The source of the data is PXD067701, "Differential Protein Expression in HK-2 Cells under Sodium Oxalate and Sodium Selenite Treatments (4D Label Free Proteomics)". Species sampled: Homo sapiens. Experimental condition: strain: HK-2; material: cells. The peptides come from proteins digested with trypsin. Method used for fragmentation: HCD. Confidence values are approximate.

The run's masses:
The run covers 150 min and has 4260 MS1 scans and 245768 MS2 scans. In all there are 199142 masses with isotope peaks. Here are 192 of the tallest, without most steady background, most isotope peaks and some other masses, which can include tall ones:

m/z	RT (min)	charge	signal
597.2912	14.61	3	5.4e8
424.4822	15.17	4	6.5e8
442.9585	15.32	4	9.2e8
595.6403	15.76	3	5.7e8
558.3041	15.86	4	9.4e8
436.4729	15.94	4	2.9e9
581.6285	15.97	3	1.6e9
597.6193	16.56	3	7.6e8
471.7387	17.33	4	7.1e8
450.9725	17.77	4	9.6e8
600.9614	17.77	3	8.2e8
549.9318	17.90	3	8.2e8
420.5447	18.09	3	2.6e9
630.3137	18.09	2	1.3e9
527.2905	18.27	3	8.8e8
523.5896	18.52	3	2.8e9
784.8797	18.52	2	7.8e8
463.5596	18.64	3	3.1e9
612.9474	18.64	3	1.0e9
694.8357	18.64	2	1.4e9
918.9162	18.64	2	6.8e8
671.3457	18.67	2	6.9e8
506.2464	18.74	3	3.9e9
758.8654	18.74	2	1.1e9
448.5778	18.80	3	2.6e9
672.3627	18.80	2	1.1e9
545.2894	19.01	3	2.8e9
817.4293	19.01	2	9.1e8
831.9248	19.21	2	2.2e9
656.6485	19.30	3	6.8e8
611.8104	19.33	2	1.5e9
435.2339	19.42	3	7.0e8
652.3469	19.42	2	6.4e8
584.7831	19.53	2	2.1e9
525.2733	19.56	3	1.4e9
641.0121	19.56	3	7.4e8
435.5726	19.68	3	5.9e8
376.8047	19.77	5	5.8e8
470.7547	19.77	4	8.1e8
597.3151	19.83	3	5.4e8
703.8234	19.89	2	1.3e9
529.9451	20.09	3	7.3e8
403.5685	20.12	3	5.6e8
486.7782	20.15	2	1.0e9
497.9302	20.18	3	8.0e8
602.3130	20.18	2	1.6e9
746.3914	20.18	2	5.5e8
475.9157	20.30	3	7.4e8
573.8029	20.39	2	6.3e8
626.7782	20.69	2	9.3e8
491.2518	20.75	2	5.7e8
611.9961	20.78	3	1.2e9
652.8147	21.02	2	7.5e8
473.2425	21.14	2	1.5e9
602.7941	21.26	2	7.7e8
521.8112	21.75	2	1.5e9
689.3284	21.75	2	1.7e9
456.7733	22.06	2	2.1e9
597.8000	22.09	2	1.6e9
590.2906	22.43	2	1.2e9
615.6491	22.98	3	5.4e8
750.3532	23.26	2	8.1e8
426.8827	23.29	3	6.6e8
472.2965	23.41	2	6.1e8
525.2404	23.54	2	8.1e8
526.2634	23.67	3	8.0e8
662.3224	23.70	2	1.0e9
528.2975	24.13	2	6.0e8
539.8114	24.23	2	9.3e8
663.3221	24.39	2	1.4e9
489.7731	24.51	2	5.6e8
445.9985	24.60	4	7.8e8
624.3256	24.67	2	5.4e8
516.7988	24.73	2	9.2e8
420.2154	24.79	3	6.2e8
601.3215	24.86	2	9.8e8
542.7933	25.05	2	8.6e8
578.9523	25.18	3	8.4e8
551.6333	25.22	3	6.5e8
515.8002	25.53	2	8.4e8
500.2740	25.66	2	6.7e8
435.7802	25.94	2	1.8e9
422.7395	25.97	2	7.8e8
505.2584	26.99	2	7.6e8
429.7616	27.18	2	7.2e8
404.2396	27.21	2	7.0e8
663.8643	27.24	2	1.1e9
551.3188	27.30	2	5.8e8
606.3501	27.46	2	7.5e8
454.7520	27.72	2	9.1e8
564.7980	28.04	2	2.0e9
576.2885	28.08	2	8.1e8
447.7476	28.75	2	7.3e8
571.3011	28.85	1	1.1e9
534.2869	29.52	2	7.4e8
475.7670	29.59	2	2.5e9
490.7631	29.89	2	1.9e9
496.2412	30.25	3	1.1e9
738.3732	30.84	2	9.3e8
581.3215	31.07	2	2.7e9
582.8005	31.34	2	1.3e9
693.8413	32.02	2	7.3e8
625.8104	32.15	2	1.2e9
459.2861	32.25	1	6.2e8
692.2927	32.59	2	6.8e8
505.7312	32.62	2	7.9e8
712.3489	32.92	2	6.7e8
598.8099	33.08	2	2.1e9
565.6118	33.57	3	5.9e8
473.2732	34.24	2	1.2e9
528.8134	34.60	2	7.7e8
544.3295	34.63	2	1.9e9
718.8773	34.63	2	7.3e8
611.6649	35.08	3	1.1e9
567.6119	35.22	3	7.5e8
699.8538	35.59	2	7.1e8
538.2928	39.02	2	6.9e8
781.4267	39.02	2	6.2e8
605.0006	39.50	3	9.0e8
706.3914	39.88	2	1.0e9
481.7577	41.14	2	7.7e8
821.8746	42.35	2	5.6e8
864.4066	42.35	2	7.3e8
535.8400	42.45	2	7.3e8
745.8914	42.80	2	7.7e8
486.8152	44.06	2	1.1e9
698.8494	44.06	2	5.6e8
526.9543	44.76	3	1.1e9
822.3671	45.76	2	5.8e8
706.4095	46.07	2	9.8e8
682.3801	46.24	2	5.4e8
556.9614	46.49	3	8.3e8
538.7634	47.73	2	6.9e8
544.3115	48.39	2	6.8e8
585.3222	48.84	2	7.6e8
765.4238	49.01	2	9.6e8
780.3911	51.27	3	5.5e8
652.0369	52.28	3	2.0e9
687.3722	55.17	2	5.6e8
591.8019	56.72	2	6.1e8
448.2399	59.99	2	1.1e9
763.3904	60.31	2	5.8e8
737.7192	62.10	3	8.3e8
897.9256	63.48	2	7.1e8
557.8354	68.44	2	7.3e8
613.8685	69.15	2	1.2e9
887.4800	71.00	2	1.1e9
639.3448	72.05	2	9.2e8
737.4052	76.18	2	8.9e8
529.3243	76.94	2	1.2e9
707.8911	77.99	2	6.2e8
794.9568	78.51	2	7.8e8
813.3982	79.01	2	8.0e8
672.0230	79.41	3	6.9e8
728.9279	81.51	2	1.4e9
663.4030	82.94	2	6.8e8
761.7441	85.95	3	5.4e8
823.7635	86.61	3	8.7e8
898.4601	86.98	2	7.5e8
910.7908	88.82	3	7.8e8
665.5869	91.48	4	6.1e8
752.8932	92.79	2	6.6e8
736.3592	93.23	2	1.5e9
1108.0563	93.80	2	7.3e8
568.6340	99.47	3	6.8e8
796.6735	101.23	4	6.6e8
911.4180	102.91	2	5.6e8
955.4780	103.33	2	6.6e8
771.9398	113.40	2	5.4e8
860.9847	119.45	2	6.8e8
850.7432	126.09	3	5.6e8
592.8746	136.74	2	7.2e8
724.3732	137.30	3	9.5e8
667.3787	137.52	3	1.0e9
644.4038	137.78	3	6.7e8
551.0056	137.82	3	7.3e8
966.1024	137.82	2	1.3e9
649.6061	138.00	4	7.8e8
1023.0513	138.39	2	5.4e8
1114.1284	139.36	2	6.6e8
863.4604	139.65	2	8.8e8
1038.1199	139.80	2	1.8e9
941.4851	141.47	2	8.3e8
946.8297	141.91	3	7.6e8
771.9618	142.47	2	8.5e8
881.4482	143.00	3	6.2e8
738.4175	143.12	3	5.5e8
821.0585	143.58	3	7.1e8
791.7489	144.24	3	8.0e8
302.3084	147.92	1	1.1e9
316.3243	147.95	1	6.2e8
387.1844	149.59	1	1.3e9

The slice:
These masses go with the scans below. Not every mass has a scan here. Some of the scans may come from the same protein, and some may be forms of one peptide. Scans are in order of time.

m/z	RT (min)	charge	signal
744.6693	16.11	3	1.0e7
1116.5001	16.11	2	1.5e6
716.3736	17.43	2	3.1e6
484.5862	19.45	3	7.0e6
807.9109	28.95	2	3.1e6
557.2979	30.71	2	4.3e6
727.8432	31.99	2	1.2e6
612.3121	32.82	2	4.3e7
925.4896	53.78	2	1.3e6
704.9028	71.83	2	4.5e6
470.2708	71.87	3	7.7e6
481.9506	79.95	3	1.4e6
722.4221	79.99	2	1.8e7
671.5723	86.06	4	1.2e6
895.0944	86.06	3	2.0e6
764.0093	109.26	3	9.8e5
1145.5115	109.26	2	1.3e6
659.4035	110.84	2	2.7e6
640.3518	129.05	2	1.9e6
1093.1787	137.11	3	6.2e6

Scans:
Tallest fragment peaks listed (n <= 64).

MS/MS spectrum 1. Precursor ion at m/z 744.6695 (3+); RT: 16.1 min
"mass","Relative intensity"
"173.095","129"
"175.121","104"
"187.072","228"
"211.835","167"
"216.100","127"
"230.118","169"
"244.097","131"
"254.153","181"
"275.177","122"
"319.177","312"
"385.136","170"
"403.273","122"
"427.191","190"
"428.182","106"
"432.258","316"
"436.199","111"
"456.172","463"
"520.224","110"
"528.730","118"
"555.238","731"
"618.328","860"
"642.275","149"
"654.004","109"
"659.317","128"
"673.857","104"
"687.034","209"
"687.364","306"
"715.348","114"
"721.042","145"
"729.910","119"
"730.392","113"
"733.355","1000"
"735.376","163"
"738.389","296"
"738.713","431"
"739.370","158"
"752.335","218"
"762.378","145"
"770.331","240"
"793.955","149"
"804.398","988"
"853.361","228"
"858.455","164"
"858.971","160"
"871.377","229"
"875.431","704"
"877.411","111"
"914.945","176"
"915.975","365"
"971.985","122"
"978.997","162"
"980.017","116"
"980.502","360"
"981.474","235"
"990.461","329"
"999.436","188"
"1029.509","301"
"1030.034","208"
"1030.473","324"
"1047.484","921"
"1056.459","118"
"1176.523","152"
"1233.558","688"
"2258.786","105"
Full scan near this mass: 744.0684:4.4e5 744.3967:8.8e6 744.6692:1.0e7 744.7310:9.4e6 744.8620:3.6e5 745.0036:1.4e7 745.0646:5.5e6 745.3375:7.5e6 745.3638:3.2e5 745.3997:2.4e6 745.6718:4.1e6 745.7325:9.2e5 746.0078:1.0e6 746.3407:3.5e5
Candidate: SC(+57.02)HAVSQTQGEGDAADGEIGSR
Chance of being right: 0.99
Other possibilities: none
From: Isoform 3 of 1-phosphatidylinositol 4,5-bisphosphate phosphodiesterase beta-4 (PLCB4, Q15147-4)
Assigned peaks: y1 175.121 | int GE 187.072 | int SQ 216.100 | int QT 230.118 | int GEG 244.097 | y3 319.177 | b3 385.136 | b8-H2O²⁺ 427.191 | y4 432.258 | b8²⁺ 436.199 | b4 456.172 | b10-NH3²⁺ 520.224 | b10²⁺ 528.730 | b5 555.238 | y6 618.328 | b6 642.275 | y7-H2O 715.348 | y7 733.355 | b7-H2O 752.335 | b7 770.331 | y8 804.398 | b8-H2O 853.361 | b8 871.377 | y9 875.431 | y10 990.461 | b9 999.436 | y11-NH3 1030.473 | y11 1047.484 | b10 1056.459 | y12 1176.523 | y13 1233.558

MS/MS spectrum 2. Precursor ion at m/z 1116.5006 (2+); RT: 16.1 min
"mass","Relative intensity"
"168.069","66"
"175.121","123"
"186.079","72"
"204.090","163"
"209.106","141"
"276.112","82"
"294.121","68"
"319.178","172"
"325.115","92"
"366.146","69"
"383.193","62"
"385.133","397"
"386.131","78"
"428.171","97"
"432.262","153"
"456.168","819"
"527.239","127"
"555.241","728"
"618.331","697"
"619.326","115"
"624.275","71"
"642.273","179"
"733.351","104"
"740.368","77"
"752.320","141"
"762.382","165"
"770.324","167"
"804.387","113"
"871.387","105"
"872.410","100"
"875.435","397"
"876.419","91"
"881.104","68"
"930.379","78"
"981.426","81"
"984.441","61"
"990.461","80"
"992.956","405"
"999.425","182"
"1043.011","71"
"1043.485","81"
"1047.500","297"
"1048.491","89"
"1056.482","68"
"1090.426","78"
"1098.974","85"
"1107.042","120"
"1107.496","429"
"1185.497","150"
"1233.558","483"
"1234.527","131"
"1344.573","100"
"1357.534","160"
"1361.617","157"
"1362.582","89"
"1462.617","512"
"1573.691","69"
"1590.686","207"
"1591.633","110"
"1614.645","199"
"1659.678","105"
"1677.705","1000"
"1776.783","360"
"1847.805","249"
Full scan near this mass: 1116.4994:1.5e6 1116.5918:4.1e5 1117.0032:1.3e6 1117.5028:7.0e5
The same neutral mass as scan 1, in a different charge state and at about the same time. Recurring here: scan 1's y3, y4, y6, y7, y8, y9, y10 and y13.
Candidate: SC(+57.02)HAVSQTQGEGDAADGEIGSR
Chance of being right: 0.99
Other possibilities: none
From: Isoform 3 of 1-phosphatidylinositol 4,5-bisphosphate phosphodiesterase beta-4 (PLCB4, Q15147-4)
Assigned peaks: y1 175.121 | int HA 209.106 | y3 319.178 | b3 385.133 | a4 428.171 | y4 432.262 | b4 456.168 | a5 527.239 | b5 555.241 | y6 618.331 | b6 642.273 | y7 733.351 | b7-H2O 752.320 | b7 770.324 | y8 804.387 | b8 871.387 | y9 875.435 | b9-H2O 981.426 | y20-NH3²⁺ 984.441 | y10 990.461 | y20²⁺ 992.956 | b9 999.425 | precursor-H2O²⁺ 1107.496 | b11 1185.497 | y13 1233.558 | y14-NH3 1344.573 | b13 1357.534 | y14 1361.617 | y15 1462.617 | y16-NH3 1573.691 | y16 1590.686 | b16 1614.645 | y17 1677.705 | y18 1776.783 | y19 1847.805

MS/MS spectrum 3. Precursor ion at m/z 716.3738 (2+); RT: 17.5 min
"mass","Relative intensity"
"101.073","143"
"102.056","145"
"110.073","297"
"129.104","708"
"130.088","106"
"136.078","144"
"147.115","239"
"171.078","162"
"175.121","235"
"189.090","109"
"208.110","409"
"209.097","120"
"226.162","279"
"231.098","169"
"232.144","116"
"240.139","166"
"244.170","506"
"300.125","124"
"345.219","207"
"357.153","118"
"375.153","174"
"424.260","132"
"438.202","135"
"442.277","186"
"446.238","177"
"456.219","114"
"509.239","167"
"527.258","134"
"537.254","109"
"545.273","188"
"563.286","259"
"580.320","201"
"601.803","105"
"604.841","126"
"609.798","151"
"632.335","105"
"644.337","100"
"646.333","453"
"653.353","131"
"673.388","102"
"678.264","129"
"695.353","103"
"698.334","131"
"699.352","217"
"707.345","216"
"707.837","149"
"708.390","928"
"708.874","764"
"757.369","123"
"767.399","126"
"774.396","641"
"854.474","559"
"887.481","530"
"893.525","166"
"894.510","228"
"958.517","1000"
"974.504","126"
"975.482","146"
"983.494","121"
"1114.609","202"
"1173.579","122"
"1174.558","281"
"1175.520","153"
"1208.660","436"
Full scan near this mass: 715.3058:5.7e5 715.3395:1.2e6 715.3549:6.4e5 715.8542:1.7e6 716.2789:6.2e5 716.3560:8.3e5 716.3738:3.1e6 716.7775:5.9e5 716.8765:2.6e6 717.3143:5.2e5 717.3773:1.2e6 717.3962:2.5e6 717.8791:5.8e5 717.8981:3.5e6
Candidate: STEGVAIQGQQGTR
Chance of being right: 0.99
Other possibilities: none
From: Nuclear pore complex protein Nup205 (NUP205, Q92621)
Assigned peaks: imm. Q 101.073 | imm. E 102.056 | b2-H2O 171.078 | y1 175.121 | b2 189.090 | b3-H2O 300.125 | b4 375.153 | b5-H2O 456.219 | b6-H2O 527.258 | y6 646.333 | y7-NH3 757.369 | y7 774.396 | y8 887.481 | y9 958.517 | y11 1114.609

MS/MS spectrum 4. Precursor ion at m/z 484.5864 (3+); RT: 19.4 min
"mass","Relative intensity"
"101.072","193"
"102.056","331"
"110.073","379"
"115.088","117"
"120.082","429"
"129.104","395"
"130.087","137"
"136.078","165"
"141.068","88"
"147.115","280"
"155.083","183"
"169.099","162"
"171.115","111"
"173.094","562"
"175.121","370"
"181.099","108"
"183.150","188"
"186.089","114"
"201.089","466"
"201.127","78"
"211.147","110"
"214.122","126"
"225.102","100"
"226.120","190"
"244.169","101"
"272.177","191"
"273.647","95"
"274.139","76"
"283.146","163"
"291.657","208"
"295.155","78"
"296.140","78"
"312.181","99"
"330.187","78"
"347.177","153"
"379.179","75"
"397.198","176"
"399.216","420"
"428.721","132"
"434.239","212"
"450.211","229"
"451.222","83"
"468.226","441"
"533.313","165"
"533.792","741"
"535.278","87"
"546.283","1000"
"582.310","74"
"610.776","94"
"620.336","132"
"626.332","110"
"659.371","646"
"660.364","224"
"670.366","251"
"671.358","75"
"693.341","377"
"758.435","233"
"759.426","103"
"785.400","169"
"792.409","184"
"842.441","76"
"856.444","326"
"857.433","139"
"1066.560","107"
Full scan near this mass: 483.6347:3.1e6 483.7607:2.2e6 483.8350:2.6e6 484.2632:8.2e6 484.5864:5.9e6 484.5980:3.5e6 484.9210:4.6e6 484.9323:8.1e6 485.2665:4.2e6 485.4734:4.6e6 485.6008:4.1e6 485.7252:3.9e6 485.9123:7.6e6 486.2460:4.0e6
Candidate: AEANPLADHVSATR
Chance of being right: 0.99
Other possibilities: none
From: E3 ubiquitin-protein ligase MARCHF5 (MARCHF5, Q9NX47)
Assigned peaks: imm. E 102.056 | imm. H 110.073 | a2 173.094 | y1 175.121 | b2 201.089 | int ANP 283.146 | y3-NH3 330.187 | y8²⁺ 428.721 | y4 434.239 | b9-H2O²⁺ 451.222 | y5 533.313 | y10²⁺ 533.792 | y11-NH3²⁺ 582.310 | y12²⁺ 626.332 | y6 670.366 | y7 785.400 | y8 856.444 | y10 1066.560

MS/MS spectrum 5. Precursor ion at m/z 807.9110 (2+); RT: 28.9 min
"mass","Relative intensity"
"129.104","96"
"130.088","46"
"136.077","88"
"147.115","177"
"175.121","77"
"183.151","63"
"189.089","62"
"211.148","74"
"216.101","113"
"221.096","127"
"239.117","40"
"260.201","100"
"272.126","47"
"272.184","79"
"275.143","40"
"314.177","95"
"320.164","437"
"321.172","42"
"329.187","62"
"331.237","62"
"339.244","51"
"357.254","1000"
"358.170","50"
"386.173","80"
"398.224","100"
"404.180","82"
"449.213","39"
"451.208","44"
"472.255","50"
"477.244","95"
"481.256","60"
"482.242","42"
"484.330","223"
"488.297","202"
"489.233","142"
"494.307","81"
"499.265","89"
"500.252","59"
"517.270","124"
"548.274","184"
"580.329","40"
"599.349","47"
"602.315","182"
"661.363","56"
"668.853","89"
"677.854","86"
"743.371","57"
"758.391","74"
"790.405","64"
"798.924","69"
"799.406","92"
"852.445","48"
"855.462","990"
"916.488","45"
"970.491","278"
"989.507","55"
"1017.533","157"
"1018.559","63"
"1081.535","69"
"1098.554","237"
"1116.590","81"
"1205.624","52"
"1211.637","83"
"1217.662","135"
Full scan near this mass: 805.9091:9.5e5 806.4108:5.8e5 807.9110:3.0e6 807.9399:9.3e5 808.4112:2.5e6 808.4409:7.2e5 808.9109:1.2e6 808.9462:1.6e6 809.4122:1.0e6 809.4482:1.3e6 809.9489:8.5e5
Candidate: STTNLQDPGVLGC(+57.02)PR
Chance of being right: 0.99
Other possibilities: none
From: Nuclear pore complex protein Nup205 (NUP205, Q92621)
Assigned peaks: y1 175.121 | b2 189.089 | b3-H2O 272.126 | int TNL 329.187 | b4-H2O 386.173 | b4 404.180 | y4 489.233 | b5 517.270 | y5 602.315 | y8 855.462 | y9 970.491 | y10 1098.554 | y11 1211.637

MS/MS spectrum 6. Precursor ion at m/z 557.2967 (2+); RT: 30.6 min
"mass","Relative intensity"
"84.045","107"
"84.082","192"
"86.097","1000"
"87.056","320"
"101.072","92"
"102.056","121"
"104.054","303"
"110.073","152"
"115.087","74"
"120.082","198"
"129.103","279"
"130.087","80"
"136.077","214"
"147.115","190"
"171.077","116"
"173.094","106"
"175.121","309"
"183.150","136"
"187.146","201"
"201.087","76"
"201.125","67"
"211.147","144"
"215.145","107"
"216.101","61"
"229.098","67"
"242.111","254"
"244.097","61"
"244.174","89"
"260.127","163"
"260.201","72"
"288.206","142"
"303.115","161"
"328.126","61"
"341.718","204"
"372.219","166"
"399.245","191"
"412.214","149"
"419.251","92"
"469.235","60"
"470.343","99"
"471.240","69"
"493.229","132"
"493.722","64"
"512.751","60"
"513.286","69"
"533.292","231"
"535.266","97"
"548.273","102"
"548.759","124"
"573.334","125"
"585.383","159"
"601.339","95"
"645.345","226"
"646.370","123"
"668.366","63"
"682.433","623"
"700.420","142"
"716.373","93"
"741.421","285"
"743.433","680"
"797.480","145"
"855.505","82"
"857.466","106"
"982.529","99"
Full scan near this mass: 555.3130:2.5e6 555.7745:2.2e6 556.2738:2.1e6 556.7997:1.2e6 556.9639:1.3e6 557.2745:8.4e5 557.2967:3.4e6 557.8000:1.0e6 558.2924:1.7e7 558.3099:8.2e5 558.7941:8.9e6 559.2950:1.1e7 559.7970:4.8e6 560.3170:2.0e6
Candidate: MGNEPPISLR
Chance of being right: 0.99
Other possibilities: none
From: Nuclear pore complex protein Nup205 (NUP205, Q92621)
Assigned peaks: imm. E-H2O 84.045 | imm. L/I 86.097 | imm. N 87.056 | imm. E 102.056 | imm. M 104.054 | y1 175.121 | y2 288.206 | b3 303.115 | y6²⁺ 341.718 | y5 585.383 | y6 682.433 | y9 982.529

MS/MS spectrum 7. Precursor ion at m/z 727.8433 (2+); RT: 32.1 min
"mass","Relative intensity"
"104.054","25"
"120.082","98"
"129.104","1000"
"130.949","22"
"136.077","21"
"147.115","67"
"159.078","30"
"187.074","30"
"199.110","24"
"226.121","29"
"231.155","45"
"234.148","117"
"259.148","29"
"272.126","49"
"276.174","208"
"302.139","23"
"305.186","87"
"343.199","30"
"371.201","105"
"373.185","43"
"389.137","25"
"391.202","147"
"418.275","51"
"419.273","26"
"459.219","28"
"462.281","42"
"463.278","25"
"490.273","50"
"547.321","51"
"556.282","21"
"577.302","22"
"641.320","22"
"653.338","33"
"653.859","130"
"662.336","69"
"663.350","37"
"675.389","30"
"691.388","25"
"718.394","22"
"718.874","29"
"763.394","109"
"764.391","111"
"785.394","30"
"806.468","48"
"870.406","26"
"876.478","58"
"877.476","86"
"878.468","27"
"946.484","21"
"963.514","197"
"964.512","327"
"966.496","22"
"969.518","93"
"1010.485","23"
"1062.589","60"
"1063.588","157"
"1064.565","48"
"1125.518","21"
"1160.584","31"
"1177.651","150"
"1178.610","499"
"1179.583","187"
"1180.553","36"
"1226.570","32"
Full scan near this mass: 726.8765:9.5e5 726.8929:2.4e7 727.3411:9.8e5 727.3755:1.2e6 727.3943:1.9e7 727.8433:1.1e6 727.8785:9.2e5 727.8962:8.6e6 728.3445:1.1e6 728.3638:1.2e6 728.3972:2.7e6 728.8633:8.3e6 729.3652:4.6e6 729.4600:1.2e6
Candidate: MPTDSQDSLFASR
Chance of being right: 0.60
Other possibilities: another sequence or form (0.40)
From: Nuclear pore complex protein Nup205 (NUP205, Q92621), if the peptide is right
Assigned peaks: imm. M 104.054 | imm. F 120.082 | y6-NH3 663.350 | y9 1010.485 | y10 1125.518 | y11 1226.570

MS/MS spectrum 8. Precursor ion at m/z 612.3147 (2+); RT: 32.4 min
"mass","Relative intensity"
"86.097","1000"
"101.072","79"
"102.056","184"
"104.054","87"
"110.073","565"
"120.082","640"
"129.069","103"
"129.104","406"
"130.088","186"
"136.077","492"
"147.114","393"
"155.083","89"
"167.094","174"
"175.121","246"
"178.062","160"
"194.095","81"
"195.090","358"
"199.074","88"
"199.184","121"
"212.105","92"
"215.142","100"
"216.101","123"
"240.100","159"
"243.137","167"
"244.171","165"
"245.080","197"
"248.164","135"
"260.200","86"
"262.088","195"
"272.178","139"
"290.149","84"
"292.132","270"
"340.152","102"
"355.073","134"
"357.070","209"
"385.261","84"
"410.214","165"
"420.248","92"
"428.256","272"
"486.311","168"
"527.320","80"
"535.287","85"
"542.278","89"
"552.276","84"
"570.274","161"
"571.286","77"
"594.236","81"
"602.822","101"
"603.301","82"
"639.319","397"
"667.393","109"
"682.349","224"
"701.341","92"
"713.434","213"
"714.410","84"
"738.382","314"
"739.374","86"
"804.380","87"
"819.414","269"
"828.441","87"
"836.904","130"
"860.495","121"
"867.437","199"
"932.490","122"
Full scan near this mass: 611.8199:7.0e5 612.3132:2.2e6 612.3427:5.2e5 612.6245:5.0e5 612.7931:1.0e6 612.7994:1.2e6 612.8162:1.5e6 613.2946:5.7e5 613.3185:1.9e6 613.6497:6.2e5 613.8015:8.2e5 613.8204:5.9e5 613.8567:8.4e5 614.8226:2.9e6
Candidate: SGFLHFDTATK
Chance of being right: 0.99
Other possibilities: none
From: Nuclear pore complex protein Nup205 (NUP205, Q92621)
Assigned peaks: imm. L/I 86.097 | imm. H 110.073 | imm. F 120.082 | y1-H2O 129.104 | y1-NH3 130.088 | y1 147.114 | y2 248.164 | b3 292.132 | y4 420.248 | b5 542.278 | precursor-H2O²⁺ 603.301 | y6 682.349 | b7 804.380 | y7 819.414 | y8 932.490

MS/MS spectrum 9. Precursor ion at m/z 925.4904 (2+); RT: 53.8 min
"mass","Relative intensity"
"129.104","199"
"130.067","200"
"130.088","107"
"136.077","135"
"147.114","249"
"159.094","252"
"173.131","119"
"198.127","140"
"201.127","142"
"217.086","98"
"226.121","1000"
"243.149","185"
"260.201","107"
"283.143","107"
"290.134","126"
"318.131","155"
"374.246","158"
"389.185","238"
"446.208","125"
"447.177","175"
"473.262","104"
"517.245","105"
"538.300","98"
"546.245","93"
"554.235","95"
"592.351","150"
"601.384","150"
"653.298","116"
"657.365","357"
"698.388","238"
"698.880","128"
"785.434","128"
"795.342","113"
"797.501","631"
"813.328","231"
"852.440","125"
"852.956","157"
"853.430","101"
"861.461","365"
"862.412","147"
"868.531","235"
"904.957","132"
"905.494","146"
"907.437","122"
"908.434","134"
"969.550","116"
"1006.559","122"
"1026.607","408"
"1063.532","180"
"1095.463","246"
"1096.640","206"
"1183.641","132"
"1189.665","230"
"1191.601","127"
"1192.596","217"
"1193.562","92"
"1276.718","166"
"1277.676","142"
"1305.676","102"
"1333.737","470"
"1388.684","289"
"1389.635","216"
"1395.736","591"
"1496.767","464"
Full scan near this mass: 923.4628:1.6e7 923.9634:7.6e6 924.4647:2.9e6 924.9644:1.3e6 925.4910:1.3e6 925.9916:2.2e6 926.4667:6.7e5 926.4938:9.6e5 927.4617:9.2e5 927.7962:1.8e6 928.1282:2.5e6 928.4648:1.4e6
Candidate: GAPQYGSYGTAPVNLNIK
Chance of being right: 0.99
Other possibilities: none
From: Pre-mRNA 3'-end-processing factor FIP1 (FIP1L1, Q6UN15)
Assigned peaks: y1-H2O 129.104 | y1-NH3 130.088 | imm. Y 136.077 | y1 147.114 | a3 198.127 | b3 226.121 | y2 260.201 | y3 374.246 | int PQY 389.185 | int PQYG 446.208 | b5 517.245 | y5 601.384 | y7 797.501 | y16-H2O²⁺ 852.440 | y16-NH3²⁺ 852.956 | y16²⁺ 861.461 | y8 868.531 | y10 1026.607 | y11 1189.665 | y12 1276.718 | y13 1333.737 | y14 1496.767

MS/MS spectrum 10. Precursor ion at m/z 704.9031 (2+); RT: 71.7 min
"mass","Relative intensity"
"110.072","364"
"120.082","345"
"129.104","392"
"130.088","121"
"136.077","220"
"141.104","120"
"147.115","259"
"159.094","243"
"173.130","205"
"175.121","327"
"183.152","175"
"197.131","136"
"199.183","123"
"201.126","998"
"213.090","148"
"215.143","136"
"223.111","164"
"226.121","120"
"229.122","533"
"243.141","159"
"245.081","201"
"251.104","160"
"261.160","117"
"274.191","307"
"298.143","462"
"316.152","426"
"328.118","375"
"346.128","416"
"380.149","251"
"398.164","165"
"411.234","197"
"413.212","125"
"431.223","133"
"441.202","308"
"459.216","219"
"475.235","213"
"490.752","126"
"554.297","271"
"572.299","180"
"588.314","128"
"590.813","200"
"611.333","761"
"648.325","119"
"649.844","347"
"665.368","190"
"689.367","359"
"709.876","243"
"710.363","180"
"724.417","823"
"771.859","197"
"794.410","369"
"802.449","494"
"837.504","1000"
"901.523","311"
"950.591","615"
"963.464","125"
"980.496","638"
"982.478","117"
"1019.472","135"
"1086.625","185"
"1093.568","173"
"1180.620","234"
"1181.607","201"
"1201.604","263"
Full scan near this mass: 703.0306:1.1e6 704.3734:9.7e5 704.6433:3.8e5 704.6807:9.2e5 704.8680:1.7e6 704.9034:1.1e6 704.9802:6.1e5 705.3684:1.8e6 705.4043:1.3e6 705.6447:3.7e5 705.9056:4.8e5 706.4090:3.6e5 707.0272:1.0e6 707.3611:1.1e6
Candidate: EDTLLLIGHLER
Chance of being right: 0.99
Other possibilities: none
From: Nuclear pore complex protein Nup205 (NUP205, Q92621)
Assigned peaks: imm. H 110.072 | y1 175.121 | b2 245.081 | b3-H2O 328.118 | b3 346.128 | b4-H2O 441.202 | b4 459.216 | b5 572.299 | y5 611.333 | y6 724.417 | y7 837.504 | y8 950.591

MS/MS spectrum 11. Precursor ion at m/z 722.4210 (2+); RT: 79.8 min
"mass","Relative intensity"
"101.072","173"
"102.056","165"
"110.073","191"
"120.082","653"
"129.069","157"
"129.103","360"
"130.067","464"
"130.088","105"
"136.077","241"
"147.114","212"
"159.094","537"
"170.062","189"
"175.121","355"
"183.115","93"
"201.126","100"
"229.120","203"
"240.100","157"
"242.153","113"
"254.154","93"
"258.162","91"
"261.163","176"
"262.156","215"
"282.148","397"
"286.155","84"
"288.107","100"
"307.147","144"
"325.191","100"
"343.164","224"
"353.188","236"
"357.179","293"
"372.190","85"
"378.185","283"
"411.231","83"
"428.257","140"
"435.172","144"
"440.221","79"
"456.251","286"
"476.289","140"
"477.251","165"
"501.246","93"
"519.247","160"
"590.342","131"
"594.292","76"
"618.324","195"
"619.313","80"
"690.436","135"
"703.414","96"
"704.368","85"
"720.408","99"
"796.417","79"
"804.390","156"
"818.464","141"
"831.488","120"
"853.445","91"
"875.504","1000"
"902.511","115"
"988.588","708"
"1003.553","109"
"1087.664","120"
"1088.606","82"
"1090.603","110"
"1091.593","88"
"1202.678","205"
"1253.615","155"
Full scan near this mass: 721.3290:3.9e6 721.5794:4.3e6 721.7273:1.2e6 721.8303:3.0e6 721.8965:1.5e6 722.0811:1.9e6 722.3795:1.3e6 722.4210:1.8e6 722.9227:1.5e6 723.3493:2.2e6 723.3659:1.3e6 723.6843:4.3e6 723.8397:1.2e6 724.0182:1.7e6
Candidate: GAIDVIGQTITISR
Chance of being right: 0.99
Other possibilities: none
From: Pre-mRNA 3'-end-processing factor FIP1 (FIP1L1, Q6UN15)
Assigned peaks: a2 101.072 | b2 129.069 | y1 175.121 | b3 242.153 | y2 262.156 | b4 357.179 | a5 428.257 | b5 456.251 | y4 476.289 | y8 875.504 | y9 988.588 | y10 1087.664 | y11 1202.678

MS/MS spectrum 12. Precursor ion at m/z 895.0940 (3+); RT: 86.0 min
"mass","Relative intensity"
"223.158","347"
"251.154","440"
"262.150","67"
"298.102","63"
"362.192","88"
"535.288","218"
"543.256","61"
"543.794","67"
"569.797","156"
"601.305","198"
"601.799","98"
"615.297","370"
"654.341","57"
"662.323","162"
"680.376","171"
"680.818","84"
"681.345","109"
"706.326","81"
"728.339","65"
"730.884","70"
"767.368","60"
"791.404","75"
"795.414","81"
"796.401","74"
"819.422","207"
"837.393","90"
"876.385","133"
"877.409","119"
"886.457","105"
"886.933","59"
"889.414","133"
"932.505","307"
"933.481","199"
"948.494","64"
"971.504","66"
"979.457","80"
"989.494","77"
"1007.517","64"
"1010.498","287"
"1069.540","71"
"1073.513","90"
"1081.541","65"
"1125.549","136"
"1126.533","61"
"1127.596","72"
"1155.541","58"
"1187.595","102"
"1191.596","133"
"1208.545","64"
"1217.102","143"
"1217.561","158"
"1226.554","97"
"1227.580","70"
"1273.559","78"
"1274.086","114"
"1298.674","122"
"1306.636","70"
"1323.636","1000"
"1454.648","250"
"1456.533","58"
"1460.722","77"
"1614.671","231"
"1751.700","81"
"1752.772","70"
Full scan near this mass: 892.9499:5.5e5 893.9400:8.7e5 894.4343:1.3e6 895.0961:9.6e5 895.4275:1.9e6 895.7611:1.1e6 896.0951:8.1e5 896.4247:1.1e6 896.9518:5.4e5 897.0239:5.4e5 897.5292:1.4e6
Candidate: HLEYYLLHC(+57.02)MPTDSQDSLFASR
Chance of being right: 0.99
Other possibilities: none
From: Nuclear pore complex protein Nup205 (NUP205, Q92621)
Assigned peaks: a2 223.158 | b2 251.154 | y2 262.150 | int HC(+57.02) 298.102 | b8²⁺ 535.288 | b4 543.256 | b9²⁺ 615.297 | y12²⁺ 662.323 | y6 680.376 | b10²⁺ 680.818 | b5 706.326 | y7 795.414 | b6 819.422 | b13²⁺ 837.393 | y15²⁺ 876.385 | precursor-NH3³⁺ 889.414 | b7 932.505 | y9 1010.498 | b8 1069.540 | y11-H2O 1208.545 | y11 1226.554 | y12 1323.636 | y13 1454.648 | y14 1614.671

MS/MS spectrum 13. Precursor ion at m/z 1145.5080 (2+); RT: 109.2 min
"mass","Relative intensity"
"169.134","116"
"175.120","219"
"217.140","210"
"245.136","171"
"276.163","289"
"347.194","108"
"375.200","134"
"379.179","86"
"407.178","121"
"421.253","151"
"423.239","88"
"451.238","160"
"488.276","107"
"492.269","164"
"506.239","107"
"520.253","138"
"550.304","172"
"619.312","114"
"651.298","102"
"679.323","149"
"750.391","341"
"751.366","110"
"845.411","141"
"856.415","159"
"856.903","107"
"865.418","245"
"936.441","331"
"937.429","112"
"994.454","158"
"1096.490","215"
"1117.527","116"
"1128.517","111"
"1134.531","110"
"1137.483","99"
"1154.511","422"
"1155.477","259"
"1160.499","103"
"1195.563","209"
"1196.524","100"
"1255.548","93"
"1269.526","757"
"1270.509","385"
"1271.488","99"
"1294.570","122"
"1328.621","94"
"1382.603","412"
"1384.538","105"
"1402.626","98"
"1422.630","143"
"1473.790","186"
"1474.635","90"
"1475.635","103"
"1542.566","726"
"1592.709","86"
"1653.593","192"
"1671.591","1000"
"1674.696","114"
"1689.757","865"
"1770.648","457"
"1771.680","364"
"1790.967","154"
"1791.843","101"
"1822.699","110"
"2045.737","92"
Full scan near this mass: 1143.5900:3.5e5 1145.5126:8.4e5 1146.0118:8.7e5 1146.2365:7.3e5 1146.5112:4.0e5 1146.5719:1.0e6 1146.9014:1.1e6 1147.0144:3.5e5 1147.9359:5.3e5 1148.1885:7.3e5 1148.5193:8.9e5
Candidate: LMAGFVEC(+57.02)LDC(+57.02)EDAEEFVR
Chance of being right: 0.99
Other possibilities: none
From: Nuclear pore complex protein Nup205 (NUP205, Q92621)
Assigned peaks: y1 175.120 | a2 217.140 | b2 245.136 | int MAGF 407.178 | y3 421.253 | a5 492.269 | b5 520.253 | y4 550.304 | y6 750.391 | y7 865.418 | y8 994.454 | y9-NH3 1137.483 | y9 1154.511 | y10 1269.526 | y11 1382.603

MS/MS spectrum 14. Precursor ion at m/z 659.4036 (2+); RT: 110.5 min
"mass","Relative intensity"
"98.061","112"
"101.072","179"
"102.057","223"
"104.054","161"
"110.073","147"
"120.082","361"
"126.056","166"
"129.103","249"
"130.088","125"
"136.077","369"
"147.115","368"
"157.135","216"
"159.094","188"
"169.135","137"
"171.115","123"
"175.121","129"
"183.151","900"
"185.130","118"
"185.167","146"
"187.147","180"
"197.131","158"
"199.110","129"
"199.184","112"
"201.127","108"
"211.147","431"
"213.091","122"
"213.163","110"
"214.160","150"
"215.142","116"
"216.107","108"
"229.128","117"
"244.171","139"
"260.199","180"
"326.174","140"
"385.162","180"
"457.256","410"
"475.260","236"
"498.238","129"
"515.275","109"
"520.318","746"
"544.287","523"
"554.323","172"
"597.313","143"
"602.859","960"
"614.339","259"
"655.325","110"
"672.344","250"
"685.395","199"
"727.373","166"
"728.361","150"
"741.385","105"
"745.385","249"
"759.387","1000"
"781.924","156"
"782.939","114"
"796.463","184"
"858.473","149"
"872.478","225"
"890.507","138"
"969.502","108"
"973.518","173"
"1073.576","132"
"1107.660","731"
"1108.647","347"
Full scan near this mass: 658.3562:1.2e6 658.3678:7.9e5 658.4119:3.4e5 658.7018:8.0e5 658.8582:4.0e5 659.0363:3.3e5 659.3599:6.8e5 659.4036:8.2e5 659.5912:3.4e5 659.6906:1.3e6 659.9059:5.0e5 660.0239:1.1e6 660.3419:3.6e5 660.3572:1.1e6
Candidate: LPPTIYIPYLK
Chance of being right: 0.99
Other possibilities: none
From: Nuclear pore complex protein Nup205 (NUP205, Q92621)
Assigned peaks: y1-H2O 129.103 | y1-NH3 130.088 | imm. Y 136.077 | y1 147.115 | a2 183.151 | b2 211.147 | y2 260.199 | int PTIY 475.260 | y4 520.318 | y9²⁺ 554.323 | y10²⁺ 602.859 | b6 685.395 | y6 796.463 | y9 1107.660

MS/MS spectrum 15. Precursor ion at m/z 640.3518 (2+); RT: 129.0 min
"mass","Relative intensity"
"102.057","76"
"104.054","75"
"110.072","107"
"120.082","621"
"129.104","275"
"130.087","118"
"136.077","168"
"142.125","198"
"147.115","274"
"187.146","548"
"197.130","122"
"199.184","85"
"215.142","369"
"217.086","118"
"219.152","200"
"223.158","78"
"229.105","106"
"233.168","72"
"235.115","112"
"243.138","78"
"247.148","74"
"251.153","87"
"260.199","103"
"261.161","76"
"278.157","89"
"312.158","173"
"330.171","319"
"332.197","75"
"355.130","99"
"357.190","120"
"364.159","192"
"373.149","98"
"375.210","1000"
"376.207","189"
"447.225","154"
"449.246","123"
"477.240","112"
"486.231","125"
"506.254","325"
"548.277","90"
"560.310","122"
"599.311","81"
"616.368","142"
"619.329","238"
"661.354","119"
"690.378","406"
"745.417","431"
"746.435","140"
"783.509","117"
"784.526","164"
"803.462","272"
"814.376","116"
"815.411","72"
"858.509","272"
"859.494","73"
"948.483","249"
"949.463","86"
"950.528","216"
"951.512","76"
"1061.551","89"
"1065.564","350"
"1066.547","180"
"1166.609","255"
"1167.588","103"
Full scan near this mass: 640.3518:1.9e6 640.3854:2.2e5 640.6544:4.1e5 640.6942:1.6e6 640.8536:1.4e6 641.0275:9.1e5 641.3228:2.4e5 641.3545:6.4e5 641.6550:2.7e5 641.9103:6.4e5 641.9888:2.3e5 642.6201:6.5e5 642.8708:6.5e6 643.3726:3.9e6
Candidate: ITDFLALMPMK
Chance of being right: 0.99
Other possibilities: none
From: Nuclear pore complex protein Nup205 (NUP205, Q92621)
Assigned peaks: imm. M 104.054 | imm. F 120.082 | y1-H2O 129.104 | y1-NH3 130.087 | y1 147.115 | a2 187.146 | b2-H2O 197.130 | b2 215.142 | int TD 217.086 | int MP 229.105 | int FL-CO 233.168 | int FL 261.161 | y2 278.157 | b3-H2O 312.158 | b3 330.171 | y3 375.210 | a4 449.246 | b4 477.240 | y4 506.254 | y6 690.378 | y7 803.462 | y8 950.528 | y9 1065.564 | y10 1166.609

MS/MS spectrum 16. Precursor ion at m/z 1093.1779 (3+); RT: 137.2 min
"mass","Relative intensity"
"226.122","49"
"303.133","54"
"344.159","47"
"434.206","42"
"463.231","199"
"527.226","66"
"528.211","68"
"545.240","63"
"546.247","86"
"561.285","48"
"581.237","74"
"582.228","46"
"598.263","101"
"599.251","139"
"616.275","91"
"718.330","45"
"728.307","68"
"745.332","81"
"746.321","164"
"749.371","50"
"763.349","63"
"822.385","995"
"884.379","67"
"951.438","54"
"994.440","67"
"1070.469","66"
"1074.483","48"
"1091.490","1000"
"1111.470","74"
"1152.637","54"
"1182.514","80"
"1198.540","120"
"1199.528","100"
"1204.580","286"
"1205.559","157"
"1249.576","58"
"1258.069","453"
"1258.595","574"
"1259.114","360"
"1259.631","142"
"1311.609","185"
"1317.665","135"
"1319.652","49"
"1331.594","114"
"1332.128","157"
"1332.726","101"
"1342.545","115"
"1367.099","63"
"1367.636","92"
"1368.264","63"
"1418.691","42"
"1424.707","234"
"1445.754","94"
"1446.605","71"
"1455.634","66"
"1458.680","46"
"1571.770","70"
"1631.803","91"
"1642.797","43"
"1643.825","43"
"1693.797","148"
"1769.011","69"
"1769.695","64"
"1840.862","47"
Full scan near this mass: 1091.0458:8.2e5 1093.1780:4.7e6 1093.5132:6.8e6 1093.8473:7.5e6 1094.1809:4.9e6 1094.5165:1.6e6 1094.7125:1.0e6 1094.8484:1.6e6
Candidate: SNTGGQAFPQC(+57.02)VFDHWQILPGDPFDNSSR
Chance of being right: 0.90
Other possibilities: none
Assigned peaks: int PQ 226.122 | b3 303.133 | int TGGQ 344.159 | y4 463.231 | b6-H2O 527.226 | b6-NH3 528.211 | b6 545.240 | y10²⁺ 546.247 | b7-H2O 598.263 | b7-NH3 599.251 | b7 616.275 | b8-H2O 745.332 | b8-NH3 746.321 | b8 763.349 | y7 822.385 | y9 994.440 | y10 1091.490 | y11 1204.580 | y21-NH3²⁺ 1249.576 | y12 1317.665 | y14 1631.803

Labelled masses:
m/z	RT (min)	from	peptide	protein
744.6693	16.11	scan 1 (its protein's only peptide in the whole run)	SC(+57.02)HAVSQTQGEGDAADGEIGSR	PLCB4 (rests on one peptide)
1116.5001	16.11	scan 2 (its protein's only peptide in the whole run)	SC(+57.02)HAVSQTQGEGDAADGEIGSR	PLCB4 (rests on one peptide)
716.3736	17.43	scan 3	STEGVAIQGQQGTR	NUP205
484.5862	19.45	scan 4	AEANPLADHVSATR	MARCHF5
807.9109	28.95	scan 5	STTNLQDPGVLGC(+57.02)PR	NUP205
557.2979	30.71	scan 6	MGNEPPISLR	NUP205
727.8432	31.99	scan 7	MPTDSQDSLFASR (uncertain)	NUP205, if the peptide is right
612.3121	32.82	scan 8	SGFLHFDTATK	NUP205
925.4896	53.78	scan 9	GAPQYGSYGTAPVNLNIK	FIP1L1
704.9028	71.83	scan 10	EDTLLLIGHLER	NUP205
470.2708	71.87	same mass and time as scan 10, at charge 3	EDTLLLIGHLER	NUP205
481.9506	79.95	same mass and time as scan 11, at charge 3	GAIDVIGQTITISR	FIP1L1
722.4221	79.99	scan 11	GAIDVIGQTITISR	FIP1L1
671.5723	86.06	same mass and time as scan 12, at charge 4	HLEYYLLHC(+57.02)MPTDSQDSLFASR	NUP205
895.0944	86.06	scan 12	HLEYYLLHC(+57.02)MPTDSQDSLFASR	NUP205
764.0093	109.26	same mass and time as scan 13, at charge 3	LMAGFVEC(+57.02)LDC(+57.02)EDAEEFVR	NUP205
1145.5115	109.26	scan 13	LMAGFVEC(+57.02)LDC(+57.02)EDAEEFVR	NUP205
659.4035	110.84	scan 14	LPPTIYIPYLK	NUP205
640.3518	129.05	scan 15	ITDFLALMPMK	NUP205
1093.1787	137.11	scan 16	SNTGGQAFPQC(+57.02)VFDHWQILPGDPFDNSSR	-

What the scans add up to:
- Scans 3, 5, 6, 8, 10, 12, 13, 14 and 15: 9 peptides of Nuclear pore complex protein Nup205 (NUP205, Q92621). These scans cover residues 71-84, 244-255, 396-406, 427-436, 505-515, 947-965, 1016-1030, 1167-1177 and 1907-1928 of its 2012 residues. Scan 7 may belong here too.
- Scans 9 and 11: 2 peptides of Pre-mRNA 3'-end-processing factor FIP1 (FIP1L1, Q6UN15). These scans cover residues 106-123 and 312-325 of its 594 residues.